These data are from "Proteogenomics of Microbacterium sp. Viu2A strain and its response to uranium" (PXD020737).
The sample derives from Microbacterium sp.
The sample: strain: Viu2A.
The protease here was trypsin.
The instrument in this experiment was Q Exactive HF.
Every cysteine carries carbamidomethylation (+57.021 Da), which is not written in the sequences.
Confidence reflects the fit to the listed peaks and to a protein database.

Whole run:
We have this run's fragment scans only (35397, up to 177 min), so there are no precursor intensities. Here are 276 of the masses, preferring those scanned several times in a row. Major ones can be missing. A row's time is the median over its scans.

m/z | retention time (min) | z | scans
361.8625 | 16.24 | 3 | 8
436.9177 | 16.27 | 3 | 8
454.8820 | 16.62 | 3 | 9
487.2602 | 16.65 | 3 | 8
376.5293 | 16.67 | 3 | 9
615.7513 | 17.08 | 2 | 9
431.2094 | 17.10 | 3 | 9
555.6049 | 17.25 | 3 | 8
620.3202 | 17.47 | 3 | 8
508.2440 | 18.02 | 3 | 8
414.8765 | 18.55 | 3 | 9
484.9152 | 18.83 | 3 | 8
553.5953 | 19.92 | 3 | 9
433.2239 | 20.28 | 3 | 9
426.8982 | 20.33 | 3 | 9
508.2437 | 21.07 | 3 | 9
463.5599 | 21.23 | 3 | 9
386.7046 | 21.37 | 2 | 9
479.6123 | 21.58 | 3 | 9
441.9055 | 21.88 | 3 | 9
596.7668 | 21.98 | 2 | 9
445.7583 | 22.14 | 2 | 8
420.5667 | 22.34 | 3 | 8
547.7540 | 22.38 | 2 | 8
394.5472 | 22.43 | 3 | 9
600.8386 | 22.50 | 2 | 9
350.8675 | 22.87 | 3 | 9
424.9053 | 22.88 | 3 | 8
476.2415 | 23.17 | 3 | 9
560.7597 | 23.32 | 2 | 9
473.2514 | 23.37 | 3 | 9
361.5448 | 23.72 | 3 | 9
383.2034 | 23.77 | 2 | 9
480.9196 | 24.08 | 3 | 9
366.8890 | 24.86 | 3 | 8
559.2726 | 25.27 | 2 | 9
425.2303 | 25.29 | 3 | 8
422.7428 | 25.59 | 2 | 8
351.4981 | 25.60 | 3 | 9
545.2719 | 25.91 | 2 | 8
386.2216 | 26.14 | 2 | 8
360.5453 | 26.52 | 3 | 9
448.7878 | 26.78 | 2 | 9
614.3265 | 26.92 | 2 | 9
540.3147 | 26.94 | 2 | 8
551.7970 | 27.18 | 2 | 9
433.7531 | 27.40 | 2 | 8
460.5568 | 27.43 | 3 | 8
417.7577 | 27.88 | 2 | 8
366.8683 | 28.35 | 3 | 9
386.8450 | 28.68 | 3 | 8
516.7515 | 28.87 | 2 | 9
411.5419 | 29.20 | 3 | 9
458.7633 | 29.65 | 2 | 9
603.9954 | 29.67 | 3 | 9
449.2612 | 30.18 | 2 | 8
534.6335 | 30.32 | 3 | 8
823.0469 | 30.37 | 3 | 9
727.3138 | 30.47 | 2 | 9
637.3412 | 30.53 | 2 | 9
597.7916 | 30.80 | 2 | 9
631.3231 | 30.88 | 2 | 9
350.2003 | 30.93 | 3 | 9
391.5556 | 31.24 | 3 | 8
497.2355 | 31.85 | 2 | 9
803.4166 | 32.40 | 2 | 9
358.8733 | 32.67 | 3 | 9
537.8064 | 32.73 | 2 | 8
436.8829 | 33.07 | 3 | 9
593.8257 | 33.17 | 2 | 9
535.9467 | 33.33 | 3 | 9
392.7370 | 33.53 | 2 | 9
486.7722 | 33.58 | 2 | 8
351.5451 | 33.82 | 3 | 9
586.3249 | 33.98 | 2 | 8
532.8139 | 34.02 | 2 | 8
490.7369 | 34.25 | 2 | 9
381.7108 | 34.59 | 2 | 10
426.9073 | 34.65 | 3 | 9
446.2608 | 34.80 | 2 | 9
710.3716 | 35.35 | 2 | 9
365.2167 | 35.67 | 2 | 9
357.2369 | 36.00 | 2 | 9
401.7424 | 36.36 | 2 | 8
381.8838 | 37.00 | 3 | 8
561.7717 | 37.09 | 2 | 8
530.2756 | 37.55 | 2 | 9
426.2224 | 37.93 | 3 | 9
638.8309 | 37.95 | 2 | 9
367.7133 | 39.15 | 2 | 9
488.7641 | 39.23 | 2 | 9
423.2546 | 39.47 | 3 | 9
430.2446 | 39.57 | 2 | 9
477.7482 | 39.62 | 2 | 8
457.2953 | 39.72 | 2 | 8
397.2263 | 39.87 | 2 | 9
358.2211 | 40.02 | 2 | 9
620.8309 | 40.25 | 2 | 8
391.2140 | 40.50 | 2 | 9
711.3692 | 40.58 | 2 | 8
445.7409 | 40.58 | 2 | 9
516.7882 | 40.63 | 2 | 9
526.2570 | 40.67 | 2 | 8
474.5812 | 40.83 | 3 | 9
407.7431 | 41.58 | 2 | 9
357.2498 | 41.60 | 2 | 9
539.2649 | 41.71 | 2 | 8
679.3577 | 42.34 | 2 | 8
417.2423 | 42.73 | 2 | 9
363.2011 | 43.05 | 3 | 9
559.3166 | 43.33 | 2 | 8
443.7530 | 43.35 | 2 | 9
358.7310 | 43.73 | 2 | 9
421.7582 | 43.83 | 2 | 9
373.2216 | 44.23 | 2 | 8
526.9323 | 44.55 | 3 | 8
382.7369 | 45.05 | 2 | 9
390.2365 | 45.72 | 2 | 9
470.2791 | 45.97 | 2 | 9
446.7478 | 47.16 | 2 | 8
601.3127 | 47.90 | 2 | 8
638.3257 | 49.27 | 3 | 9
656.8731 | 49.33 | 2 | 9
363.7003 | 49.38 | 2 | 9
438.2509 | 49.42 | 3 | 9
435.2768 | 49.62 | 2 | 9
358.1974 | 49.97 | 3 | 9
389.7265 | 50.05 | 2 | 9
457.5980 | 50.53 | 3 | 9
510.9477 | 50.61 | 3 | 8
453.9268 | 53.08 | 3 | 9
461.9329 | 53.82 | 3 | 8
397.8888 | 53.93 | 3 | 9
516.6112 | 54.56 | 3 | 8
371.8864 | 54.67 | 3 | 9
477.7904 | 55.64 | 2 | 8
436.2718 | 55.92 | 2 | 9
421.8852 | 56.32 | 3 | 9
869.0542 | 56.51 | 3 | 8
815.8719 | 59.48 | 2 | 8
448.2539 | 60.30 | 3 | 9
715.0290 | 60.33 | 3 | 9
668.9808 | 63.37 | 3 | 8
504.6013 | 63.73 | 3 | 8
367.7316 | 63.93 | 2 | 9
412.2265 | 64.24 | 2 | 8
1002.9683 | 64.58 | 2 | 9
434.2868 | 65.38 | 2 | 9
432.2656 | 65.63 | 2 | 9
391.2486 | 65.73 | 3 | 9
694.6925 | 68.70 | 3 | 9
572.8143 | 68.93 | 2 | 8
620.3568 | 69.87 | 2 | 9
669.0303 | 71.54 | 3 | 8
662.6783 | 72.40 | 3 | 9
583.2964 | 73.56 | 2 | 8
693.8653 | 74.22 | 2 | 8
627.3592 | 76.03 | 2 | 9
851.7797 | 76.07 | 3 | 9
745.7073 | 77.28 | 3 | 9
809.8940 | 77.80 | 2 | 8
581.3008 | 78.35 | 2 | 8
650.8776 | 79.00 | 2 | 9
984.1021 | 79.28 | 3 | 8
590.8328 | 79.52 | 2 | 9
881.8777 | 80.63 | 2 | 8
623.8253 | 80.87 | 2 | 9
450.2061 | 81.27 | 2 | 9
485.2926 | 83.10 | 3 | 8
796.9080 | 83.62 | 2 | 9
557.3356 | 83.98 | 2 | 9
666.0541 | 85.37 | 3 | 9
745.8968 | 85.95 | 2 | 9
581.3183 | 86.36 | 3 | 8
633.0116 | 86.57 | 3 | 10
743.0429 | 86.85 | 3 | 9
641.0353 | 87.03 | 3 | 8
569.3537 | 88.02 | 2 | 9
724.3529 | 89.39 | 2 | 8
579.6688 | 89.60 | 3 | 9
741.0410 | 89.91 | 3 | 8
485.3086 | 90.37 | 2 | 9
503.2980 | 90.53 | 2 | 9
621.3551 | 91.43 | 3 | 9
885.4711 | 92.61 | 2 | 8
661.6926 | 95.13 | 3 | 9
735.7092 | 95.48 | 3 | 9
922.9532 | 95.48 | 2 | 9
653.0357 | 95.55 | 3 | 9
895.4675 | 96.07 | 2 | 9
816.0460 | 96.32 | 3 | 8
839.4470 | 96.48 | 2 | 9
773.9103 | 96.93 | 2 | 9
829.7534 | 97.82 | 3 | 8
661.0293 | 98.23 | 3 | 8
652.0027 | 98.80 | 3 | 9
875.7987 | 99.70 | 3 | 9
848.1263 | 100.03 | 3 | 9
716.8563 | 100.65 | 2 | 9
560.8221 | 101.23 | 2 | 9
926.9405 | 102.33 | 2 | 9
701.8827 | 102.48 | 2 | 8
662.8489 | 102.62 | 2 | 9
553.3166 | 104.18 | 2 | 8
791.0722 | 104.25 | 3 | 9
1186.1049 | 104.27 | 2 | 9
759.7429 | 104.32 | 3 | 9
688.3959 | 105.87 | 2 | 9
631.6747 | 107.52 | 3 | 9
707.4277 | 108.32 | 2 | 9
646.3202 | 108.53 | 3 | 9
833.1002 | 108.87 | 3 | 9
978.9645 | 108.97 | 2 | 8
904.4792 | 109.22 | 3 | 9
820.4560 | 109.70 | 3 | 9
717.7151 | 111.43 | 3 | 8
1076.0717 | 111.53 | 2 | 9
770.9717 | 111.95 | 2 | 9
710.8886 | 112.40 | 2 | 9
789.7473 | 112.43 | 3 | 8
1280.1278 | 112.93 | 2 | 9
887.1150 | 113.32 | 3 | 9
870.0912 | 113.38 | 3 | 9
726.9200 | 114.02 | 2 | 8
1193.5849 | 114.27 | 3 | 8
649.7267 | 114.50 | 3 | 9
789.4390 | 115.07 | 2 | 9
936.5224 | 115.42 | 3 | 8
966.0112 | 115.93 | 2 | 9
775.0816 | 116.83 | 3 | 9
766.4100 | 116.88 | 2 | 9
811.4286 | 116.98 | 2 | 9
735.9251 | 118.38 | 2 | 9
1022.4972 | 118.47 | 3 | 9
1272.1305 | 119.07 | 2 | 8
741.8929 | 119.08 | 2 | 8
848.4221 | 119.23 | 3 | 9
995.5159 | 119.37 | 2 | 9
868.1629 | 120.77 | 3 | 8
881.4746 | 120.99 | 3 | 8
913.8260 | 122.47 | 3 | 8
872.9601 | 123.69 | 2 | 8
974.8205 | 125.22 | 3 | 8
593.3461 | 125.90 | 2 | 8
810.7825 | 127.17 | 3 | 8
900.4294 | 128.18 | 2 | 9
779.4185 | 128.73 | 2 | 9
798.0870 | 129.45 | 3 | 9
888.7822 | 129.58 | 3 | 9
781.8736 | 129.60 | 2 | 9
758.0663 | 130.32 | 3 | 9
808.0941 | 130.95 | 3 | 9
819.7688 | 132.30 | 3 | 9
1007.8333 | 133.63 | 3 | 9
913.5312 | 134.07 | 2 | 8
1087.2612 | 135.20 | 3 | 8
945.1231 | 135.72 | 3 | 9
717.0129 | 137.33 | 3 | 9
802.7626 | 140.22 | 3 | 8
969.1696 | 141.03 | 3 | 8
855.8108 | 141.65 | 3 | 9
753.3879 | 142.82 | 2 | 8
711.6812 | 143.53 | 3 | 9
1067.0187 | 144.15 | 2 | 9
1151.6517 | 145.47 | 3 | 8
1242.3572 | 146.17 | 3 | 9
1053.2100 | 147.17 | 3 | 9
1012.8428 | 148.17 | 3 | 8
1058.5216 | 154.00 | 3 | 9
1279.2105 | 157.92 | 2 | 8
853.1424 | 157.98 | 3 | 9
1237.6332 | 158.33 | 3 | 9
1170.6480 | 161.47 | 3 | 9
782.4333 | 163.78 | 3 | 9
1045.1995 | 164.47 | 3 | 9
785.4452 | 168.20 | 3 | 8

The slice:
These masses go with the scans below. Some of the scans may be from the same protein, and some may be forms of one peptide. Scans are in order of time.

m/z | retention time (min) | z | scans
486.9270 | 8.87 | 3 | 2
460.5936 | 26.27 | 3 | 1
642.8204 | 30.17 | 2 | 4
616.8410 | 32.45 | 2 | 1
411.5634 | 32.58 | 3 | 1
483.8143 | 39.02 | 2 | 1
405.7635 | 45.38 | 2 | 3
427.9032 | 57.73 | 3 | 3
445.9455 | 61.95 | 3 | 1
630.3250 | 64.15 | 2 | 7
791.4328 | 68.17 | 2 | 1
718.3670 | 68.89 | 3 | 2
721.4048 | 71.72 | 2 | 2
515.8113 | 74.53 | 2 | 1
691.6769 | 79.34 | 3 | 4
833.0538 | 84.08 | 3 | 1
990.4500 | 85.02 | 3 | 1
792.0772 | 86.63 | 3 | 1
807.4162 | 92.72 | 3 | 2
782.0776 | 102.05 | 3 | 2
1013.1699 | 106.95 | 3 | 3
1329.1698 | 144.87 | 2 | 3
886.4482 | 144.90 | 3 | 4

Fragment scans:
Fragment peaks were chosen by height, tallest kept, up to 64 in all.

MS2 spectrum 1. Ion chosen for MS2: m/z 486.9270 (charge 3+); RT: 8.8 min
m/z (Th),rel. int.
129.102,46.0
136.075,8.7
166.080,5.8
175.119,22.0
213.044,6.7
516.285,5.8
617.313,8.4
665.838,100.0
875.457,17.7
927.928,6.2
Possible identities:
- KPSDRPSSSATVAR, 0.90
From: non-specific serine/threonine protein kinase (PWF71_00155, A0AAJ6AND4, Microbacterium maritypicum)
Peak identities: y1 175.119, y10^2 516.285, y12^2 617.313, y13^2 665.838, y9 875.457

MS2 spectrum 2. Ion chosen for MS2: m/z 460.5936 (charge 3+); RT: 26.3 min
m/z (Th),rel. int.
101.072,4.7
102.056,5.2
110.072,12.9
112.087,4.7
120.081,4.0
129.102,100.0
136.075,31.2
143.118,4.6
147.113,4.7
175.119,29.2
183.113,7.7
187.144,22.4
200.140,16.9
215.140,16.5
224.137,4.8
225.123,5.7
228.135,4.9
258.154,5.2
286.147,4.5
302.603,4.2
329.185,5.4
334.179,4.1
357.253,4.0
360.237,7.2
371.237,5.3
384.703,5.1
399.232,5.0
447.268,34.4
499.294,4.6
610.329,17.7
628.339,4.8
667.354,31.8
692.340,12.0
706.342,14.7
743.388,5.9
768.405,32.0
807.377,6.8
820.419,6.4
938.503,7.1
Possible identities:
- AKELGLTGYSGKR, 0.99
From: Rho termination factor N-terminal domain-containing protein (NMQ05_15330, A0ACD4B505, Microbacterium maritypicum)
Peak identities: Imm-E 102.056, Imm-R-NH3 112.087, Imm-Y 136.075, y1 175.119, b2-NH3 183.113, int(LT-CO) 187.144, b2 200.140, int(LT) 215.140, y4^2 224.137, b3 329.185, y6^2 334.179, y3 360.237, y7^2 384.703, y4 447.268, b5 499.294, y5 610.329, y6 667.354, y7 768.405, y9 938.503

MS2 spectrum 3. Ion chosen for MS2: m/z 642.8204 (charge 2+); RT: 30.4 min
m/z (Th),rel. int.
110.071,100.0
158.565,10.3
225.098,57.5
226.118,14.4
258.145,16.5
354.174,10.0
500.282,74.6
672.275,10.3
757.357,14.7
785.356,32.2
Possible identities:
- HSFADGGIPQQK, 0.90
From: DNA gyrase subunit B (gyrB, A0A4Y4B511, Microbacterium maritypicum)
Peak identities: Imm-H 110.071, b2 225.098, int(PQ) 226.118, y2-NH3 258.145, y4 500.282, b7 672.275, a8 757.357, b8 785.356

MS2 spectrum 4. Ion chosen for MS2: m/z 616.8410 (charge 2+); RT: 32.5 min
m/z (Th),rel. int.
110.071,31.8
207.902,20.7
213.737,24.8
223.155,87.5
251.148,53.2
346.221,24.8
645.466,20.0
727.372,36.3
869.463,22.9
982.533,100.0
Possible identities:
- HILAAPAPATDR, 0.90
From: Cytochrome b/b6 domain-containing protein (PWF71_15080, A0AAJ5VAD1, Microbacterium maritypicum)
Peak identities: Imm-H 110.071, a2 223.155, b2 251.148, b3-H2O 346.221, y7 727.372, y9 869.463, y10 982.533

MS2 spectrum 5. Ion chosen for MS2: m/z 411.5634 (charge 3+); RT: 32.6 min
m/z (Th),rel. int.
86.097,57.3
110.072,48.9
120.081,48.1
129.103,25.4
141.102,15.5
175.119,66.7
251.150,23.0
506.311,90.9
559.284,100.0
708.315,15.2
Possible identities:
- HILAAPAPATDR, 0.90
From: Cytochrome b/b6 domain-containing protein (PWF71_15080, A0AAJ5VAD1, Microbacterium maritypicum)
Peak identities: Imm-L/I 86.097, Imm-H 110.072, y1 175.119, b2 251.150, b5 506.311, y5 559.284

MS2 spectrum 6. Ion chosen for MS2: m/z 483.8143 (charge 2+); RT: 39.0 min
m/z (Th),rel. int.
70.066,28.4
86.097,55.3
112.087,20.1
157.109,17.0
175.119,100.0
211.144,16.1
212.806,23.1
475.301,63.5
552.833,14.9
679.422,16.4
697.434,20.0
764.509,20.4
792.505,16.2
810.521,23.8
Possible identities:
- RLAPVAALR, 0.99
From: Hydantoinase (MLI01_21210, A0A4Y4B6H7, Microbacterium maritypicum)
Peak identities: Imm-P 70.066, Imm-L/I 86.097, Imm-R-NH3 112.087, y1-H2O 157.109, y1 175.119, precursor-NH3^2 475.301, b7 679.422, y7 697.434, a8 764.509, b8 792.505, y8 810.521

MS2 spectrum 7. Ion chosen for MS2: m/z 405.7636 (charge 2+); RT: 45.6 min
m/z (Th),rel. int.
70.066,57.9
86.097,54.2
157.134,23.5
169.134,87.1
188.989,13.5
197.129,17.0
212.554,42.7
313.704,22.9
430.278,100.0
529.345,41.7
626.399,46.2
Possible identities:
- LAPVAALR, 0.90
From: Hydantoinase (MLI01_21210, A0A4Y4B6H7, Microbacterium maritypicum)
Peak identities: Imm-P 70.066, Imm-L/I 86.097, a2 157.134, int(PV-CO) 169.134, int(PV) 197.129, y6^2 313.704, y4 430.278, y5 529.345, y6 626.399

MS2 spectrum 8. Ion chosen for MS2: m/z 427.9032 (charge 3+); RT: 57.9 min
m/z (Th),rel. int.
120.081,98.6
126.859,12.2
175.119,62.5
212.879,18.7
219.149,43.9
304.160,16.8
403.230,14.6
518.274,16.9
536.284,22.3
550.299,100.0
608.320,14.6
Possible identities:
- VAHLDPVFVER, 0.99
From: Hydantoinase (MLI01_21210, A0A4Y4B6H7, Microbacterium maritypicum)
Peak identities: Imm-F 120.081, y1 175.119, y2 304.160, y3 403.230, b5-H2O 518.274, b5 536.284, y4 550.299

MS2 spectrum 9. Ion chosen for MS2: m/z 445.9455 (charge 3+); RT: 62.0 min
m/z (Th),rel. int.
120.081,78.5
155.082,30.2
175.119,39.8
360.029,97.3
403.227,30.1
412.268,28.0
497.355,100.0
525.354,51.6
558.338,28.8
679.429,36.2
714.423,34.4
Possible identities:
- RLAAIPGVAVNVR, 0.99
From: RNase adapter RapZ (rapZ, A0ACD4BA81, Microbacterium maritypicum)
Peak identities: y1 175.119, b4 412.268, a5 497.355, b5 525.354, y5 558.338, b7 679.429, y7 714.423

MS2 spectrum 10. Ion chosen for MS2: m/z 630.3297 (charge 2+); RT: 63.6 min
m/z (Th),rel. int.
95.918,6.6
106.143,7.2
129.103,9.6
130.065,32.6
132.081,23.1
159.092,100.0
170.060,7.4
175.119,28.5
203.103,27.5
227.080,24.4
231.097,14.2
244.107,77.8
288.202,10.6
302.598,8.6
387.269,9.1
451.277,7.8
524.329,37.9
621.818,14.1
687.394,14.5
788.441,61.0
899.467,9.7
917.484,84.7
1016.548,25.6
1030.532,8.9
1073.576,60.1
Possible identities:
- WGVETYHVLR, 0.99
From: Phosphopyruvate hydratase (eno, A0ACD4B373, Microbacterium maritypicum)
Peak identities: Imm-W 159.092, y1 175.119, int(ET-CO) 203.103, int(ET) 231.097, b2 244.107, y2 288.202, y3 387.269, y4 524.329, precursor-NH3^2 621.818, y5 687.394, y6 788.441, y7-H2O 899.467, y7 917.484, y8 1016.548, y9 1073.576

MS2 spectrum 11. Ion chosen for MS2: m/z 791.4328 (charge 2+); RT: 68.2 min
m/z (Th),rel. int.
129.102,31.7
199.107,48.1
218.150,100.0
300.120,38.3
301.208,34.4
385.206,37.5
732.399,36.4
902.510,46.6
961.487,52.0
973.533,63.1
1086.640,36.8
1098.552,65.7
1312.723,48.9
Possible identities:
- TPAPELAAVSGGTIAAR, 0.90
From: Uncharacterized protein (MLI01_03120, A0A4Y4B561, Microbacterium maritypicum)
Peak identities: b2 199.107, int(ELAA) 385.206, y8 732.399, y10 902.510, y11 973.533, y12 1086.640, y14 1312.723

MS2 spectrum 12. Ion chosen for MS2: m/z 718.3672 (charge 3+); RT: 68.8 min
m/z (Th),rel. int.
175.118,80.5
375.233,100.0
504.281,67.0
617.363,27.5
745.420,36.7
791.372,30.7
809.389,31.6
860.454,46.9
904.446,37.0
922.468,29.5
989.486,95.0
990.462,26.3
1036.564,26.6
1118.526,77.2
Possible identities:
- AQGHAVASSLLEEDQLETVR, 0.99
From: Phosphoglycerate kinase (pgk, A0AAD3X5J6, Microbacterium maritypicum)
Peak identities: y1 175.118, y3 375.233, y4 504.281, y5 617.363, y6 745.420, b9-H2O 791.372, b9 809.389, y7 860.454, b10-H2O 904.446, b10 922.468, y8 989.486, y9 1118.526

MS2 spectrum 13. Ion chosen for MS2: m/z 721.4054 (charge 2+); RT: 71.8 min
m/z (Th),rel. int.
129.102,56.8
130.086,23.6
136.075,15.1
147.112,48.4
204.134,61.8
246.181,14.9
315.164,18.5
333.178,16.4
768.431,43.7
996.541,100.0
Possible identities:
- RANALLELDIEGK, 0.90
From: Large ribosomal subunit protein bL25 (rplY, A0A4Y4B805, Microbacterium maritypicum)
Peak identities: y1-H2O 129.102, y1-NH3 130.086, y1 147.112, y2 204.134, y3-H2O 315.164, y3 333.178, b7 768.431, b9 996.541

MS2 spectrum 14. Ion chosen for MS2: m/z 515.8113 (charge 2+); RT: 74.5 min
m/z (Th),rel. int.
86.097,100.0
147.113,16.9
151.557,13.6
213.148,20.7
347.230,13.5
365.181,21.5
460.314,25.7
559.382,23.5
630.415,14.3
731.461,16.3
Possible identities:
- EGLTAVISIK, 0.99
From: DNA gyrase subunit B (gyrB, A0A4Y4B511, Microbacterium maritypicum)
Peak identities: Imm-L/I 86.097, y1 147.113, y3 347.230, y4 460.314, y5 559.382, y6 630.415, y7 731.461

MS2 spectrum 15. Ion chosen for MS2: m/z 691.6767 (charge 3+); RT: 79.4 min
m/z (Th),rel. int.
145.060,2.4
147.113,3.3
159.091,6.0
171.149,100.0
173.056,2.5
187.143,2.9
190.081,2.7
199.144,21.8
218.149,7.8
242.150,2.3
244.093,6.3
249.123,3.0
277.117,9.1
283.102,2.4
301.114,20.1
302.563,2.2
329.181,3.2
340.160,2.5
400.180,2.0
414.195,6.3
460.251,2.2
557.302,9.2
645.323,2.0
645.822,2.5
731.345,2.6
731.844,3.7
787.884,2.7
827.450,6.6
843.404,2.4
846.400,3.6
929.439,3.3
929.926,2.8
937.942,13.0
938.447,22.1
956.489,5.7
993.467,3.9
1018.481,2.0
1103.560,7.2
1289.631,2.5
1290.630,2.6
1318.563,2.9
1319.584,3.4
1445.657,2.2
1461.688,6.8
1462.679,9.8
Possible identities:
- VVGDQLGDWFERNPNQAK, 0.99
From: DNA gyrase subunit B (gyrB, A0A4Y4B511, Microbacterium maritypicum)
Peak identities: int(GD-CO) 145.060, y1 147.113, Imm-W 159.091, a2 171.149, int(GD) 173.056, b2 199.144, y2 218.149, int(QL) 242.150, int(DQ) 244.093, int(FE-CO) 249.123, int(FE) 277.117, int(GDQ) 301.114, y3-NH3 329.181, int(PNQ) 340.160, int(VGDQ) 400.180, int(GDQL) 414.195, y4 460.251, y5 557.302, y10^2 645.323, y10^2 isotope 645.822, y12^2 731.345, y12^2 isotope 731.844, y13^2 787.884, y7 827.450, y14-NH3^2 843.404, y16^2 937.942, y16^2 isotope 938.447, y8 956.489, y9 1103.560, y10 1289.631, y10 isotope 1290.630, y12 1461.688, y12 isotope 1462.679

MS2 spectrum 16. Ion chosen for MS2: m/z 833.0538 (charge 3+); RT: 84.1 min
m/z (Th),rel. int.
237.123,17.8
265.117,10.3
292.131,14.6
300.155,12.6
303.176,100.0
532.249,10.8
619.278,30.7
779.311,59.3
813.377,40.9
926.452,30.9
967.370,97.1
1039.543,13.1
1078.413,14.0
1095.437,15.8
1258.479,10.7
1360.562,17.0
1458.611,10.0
Possible identities:
- IADAEGQQLIVTYQGMCSGGDQR, 0.99
From: non-specific serine/threonine protein kinase (PWF71_00155, A0AAJ6AND4, Microbacterium maritypicum)
Peak identities: int(TY-CO) 237.123, int(TY) 265.117, int(YQ) 292.131, b3 300.155, y2 303.176, y5 532.249, y6 619.278, y7 779.311, b8 813.377, b9 926.452, y9 967.370, b10 1039.543, y10-NH3 1078.413, y10 1095.437, y11 1258.479, y13 1458.611

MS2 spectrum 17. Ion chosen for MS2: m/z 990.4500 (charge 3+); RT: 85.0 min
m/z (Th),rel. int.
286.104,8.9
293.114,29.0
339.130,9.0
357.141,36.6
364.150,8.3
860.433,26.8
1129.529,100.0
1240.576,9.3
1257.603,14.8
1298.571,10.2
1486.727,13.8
Possible identities:
- ESSAYEVEEDGSTVTKQPGDVFFYER, 0.60
- none of these, 0.40
From: DNA gyrase subunit B (gyrB, A0A4Y4B511, Microbacterium maritypicum), if the peptide is right
Peak identities: b3-H2O 286.104, int(YE) 293.114, b4-H2O 357.141, int(AYE) 364.150, y6 860.433, y9 1129.529, y10-NH3 1240.576, y10 1257.603, y12 1486.727

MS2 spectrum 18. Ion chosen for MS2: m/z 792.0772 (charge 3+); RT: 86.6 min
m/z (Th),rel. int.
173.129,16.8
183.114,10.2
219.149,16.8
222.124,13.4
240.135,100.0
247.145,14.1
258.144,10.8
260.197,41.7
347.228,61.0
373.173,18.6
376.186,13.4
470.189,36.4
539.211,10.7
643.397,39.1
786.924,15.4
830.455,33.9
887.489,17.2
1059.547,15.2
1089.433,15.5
Possible identities:
- EKDDNLSGDDVREGLTAVISIK, 0.90
From: DNA gyrase subunit B (gyrB, A0A4Y4B511, Microbacterium maritypicum)
Peak identities: b2-H2O 240.135, b2 258.144, y2 260.197, y3 347.228, b3 373.173, b4-H2O 470.189, y12^2 643.397, y15^2 786.924, y16^2 830.455, b10 1089.433

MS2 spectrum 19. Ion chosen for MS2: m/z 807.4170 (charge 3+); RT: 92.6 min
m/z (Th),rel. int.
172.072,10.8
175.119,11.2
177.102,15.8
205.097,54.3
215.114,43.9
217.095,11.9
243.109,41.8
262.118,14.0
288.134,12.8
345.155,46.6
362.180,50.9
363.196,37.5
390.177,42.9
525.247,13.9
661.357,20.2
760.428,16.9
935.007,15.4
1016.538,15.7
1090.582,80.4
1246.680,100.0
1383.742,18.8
Possible identities:
- FGGGAYAVSGGLHGVGSSVVNALSTR, 0.90
From: DNA gyrase subunit B (gyrB, A0A4Y4B511, Microbacterium maritypicum)
Peak identities: int(GGG) 172.072, y1 175.119, a2 177.102, b2 205.097, int(GGGA) 243.109, b3 262.118, a5 362.180, y3 363.196, b5 390.177, y6 661.357, y7 760.428, y10-NH3 1016.538, y11 1090.582, y13 1246.680, y14 1383.742

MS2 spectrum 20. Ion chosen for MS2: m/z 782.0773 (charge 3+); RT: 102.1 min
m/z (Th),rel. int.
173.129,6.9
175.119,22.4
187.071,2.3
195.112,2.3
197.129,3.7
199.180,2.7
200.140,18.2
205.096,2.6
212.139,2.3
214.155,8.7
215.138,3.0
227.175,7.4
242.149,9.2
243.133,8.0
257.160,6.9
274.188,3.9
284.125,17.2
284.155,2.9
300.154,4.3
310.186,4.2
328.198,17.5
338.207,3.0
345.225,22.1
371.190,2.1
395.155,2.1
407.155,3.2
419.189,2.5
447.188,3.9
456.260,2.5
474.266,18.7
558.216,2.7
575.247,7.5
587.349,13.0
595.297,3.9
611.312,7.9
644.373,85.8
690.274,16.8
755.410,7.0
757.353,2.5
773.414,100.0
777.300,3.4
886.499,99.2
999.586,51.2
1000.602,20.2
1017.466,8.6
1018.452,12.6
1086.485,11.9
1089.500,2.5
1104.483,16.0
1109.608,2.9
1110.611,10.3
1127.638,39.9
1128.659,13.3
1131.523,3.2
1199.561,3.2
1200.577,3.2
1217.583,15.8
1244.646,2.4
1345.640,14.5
Possible identities:
- AKQPGEYGADSIQILEGLEAVR, 0.99
From: DNA gyrase subunit B (gyrB, A0A4Y4B511, Microbacterium maritypicum)
Peak identities: y1 175.119, int(GE) 187.071, int(IL-CO) 199.180, b2 200.140, int(IQ-CO) 214.155, int(LE-CO) 215.138, int(IL) 227.175, int(IQ) 242.149, int(LE) 243.133, y2-NH3 257.160, y2 274.188, int(PGE) 284.125, int(LEG) 300.154, b3-H2O 310.186, b3 328.198, y3 345.225, int(GLEA) 371.190, int(GEYG) 407.155, int(PGEY) 447.188, y4-H2O 456.260, y4 474.266, int(PGEYGA) 575.247, y5 587.349, b6 611.312, y6 644.373, y7-H2O 755.410, b7-NH3 757.353, y7 773.414, y8 886.499, y9 999.586, b10 1017.466, b11-H2O 1086.485, b11 1104.483, y10-NH3 1110.611, y10 1127.638, b12-H2O 1199.561, b12 1217.583, b13 1345.640

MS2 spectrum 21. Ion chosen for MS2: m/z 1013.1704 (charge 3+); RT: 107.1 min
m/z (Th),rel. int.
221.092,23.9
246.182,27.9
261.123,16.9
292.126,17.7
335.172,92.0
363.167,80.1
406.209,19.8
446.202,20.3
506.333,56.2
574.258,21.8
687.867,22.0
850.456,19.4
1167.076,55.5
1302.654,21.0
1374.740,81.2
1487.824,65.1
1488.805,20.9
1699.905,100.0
Possible identities:
- AAGYATGLGDEGGFAPDLPSNREGLDFLVK, 0.90
From: Phosphopyruvate hydratase (eno, A0ACD4B373, Microbacterium maritypicum)
Peak identities: int(GY) 221.092, y2 246.182, a4 335.172, b4 363.167, y4 506.333, b7-H2O 574.258, y12^2 687.867, y15^2 850.456, y22^2 1167.076, y25^2 1302.654, y12 1374.740, y13 1487.824, y15 1699.905

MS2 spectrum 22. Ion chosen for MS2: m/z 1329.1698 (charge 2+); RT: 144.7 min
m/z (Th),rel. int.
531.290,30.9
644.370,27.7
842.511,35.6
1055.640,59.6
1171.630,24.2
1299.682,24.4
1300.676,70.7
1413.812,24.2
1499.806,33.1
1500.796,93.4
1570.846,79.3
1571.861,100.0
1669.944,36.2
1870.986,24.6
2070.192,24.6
Possible identities:
- DTVGESAQEAVASLEDGGVVVIENLR, 0.90
From: Phosphoglycerate kinase (pgk, A0AAD3X5J6, Microbacterium maritypicum)
Peak identities: y4 531.290, y5 644.370, y7 842.511, y10 1055.640, y12 1299.682, y14 1499.806, y15 1570.846, y15 isotope 1571.861, y16 1669.944

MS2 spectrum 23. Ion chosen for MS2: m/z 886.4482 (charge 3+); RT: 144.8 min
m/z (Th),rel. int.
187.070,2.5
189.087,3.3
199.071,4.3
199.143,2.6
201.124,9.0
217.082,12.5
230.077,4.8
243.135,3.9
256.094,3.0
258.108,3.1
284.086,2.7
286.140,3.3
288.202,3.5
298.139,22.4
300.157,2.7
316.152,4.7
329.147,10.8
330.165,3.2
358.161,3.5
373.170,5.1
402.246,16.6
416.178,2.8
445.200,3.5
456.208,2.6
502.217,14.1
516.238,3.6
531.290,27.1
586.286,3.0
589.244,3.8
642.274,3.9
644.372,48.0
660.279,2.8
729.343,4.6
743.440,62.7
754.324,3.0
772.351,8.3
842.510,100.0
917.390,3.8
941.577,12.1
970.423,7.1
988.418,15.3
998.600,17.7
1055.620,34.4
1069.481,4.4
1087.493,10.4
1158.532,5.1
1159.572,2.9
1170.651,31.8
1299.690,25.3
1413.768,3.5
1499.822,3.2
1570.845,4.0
The same neutral mass as scan 22, at another charge and at about the same time. The peaks in common include scan 22's y4, y5, y7, y10, y12, y14 and y15.
Possible identities:
- DTVGESAQEAVASLEDGGVVVIENLR, 0.99
From: Phosphoglycerate kinase (pgk, A0AAD3X5J6, Microbacterium maritypicum)
Peak identities: int(GE) 187.070, a2 189.087, b2-H2O 199.071, int(VV) 199.143, int(TV) 201.124, b2 217.082, int(DGG) 230.077, int(LE) 243.135, int(QE) 258.108, int(VGE) 286.140, y2 288.202, b3-H2O 298.139, int(EAV) 300.157, b3 316.152, int(AQE) 329.147, int(SLE) 330.165, int(LED) 358.161, b4 373.170, y3 402.246, int(ESAQ) 416.178, b5 502.217, y4 531.290, b6 589.244, b7-H2O 642.274, y5 644.372, b7 660.279, y6 743.440, y7 842.510, b9 917.390, y8 941.577, b10-H2O 970.423, b10 988.418, y9 998.600, y10 1055.620, b11-H2O 1069.481, b11 1087.493, b12 1158.532, y11 1170.651, y12 1299.690, y14 1499.822, y15 1570.845

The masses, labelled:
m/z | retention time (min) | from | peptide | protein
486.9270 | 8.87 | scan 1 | KPSDRPSSSATVAR | non-specific serine/threonine protein kinase (A0AAJ6AND4)
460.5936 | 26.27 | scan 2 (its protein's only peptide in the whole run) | AKELGLTGYSGKR | Rho termination factor N-terminal domain-containing protein (A0ACD4B505) (rests on one peptide)
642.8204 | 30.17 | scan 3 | HSFADGGIPQQK | gyrB
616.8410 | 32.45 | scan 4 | HILAAPAPATDR | Cytochrome b/b6 domain-containing protein (A0AAJ5VAD1)
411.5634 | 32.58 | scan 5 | HILAAPAPATDR | Cytochrome b/b6 domain-containing protein (A0AAJ5VAD1)
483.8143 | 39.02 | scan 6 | RLAPVAALR | Hydantoinase (A0A4Y4B6H7)
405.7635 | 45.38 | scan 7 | LAPVAALR | Hydantoinase (A0A4Y4B6H7)
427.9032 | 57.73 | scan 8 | VAHLDPVFVER | Hydantoinase (A0A4Y4B6H7)
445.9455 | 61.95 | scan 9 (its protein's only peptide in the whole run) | RLAAIPGVAVNVR | rapZ (rests on one peptide)
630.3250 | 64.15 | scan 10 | WGVETYHVLR | eno
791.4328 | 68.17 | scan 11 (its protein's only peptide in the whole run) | TPAPELAAVSGGTIAAR | Uncharacterized protein (A0A4Y4B561) (rests on one peptide)
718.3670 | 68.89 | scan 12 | AQGHAVASSLLEEDQLETVR | pgk
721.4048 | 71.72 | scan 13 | RANALLELDIEGK | rplY
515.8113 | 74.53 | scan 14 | EGLTAVISIK | gyrB
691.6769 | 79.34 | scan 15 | VVGDQLGDWFERNPNQAK | gyrB
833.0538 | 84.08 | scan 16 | IADAEGQQLIVTYQGMCSGGDQR | non-specific serine/threonine protein kinase (A0AAJ6AND4)
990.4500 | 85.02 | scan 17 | ESSAYEVEEDGSTVTKQPGDVFFYER (uncertain) | gyrB, if the peptide is right
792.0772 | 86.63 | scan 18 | EKDDNLSGDDVREGLTAVISIK | gyrB
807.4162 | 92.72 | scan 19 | FGGGAYAVSGGLHGVGSSVVNALSTR | gyrB
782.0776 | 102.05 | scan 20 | AKQPGEYGADSIQILEGLEAVR | gyrB
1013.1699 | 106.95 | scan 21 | AAGYATGLGDEGGFAPDLPSNREGLDFLVK | eno
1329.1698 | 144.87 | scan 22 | DTVGESAQEAVASLEDGGVVVIENLR | pgk
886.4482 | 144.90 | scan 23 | DTVGESAQEAVASLEDGGVVVIENLR | pgk

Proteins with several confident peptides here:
- Scans 1 and 16: 2 peptides of non-specific serine/threonine protein kinase (PWF71_00155, A0AAJ6AND4, Microbacterium maritypicum). These scans cover residues 251-264 and 528-550 of its 577 residues.
- Scans 3, 14, 15, 18, 19 and 20: 6 peptides of DNA gyrase subunit B (gyrB, A0A4Y4B511, Microbacterium maritypicum). These scans cover residues 28-49, 133-158, 172-183, 354-375 and 401-418 of its 689 residues. Scan 17 may belong here too.
- Scans 6, 7 and 8: 3 peptides of Hydantoinase (MLI01_21210, A0A4Y4B6H7, Microbacterium maritypicum). These scans cover residues 59-67 and 353-363 of its 499 residues.
- Scans 10 and 21: 2 peptides of Phosphopyruvate hydratase (eno, A0ACD4B373, Microbacterium maritypicum). These scans cover residues 181-190 and 195-224 of its 426 residues.
- Scans 12, 22 and 23: 2 peptides of Phosphoglycerate kinase (pgk, A0AAD3X5J6, Microbacterium maritypicum). These scans cover residues 94-119 and 233-252 of its 404 residues.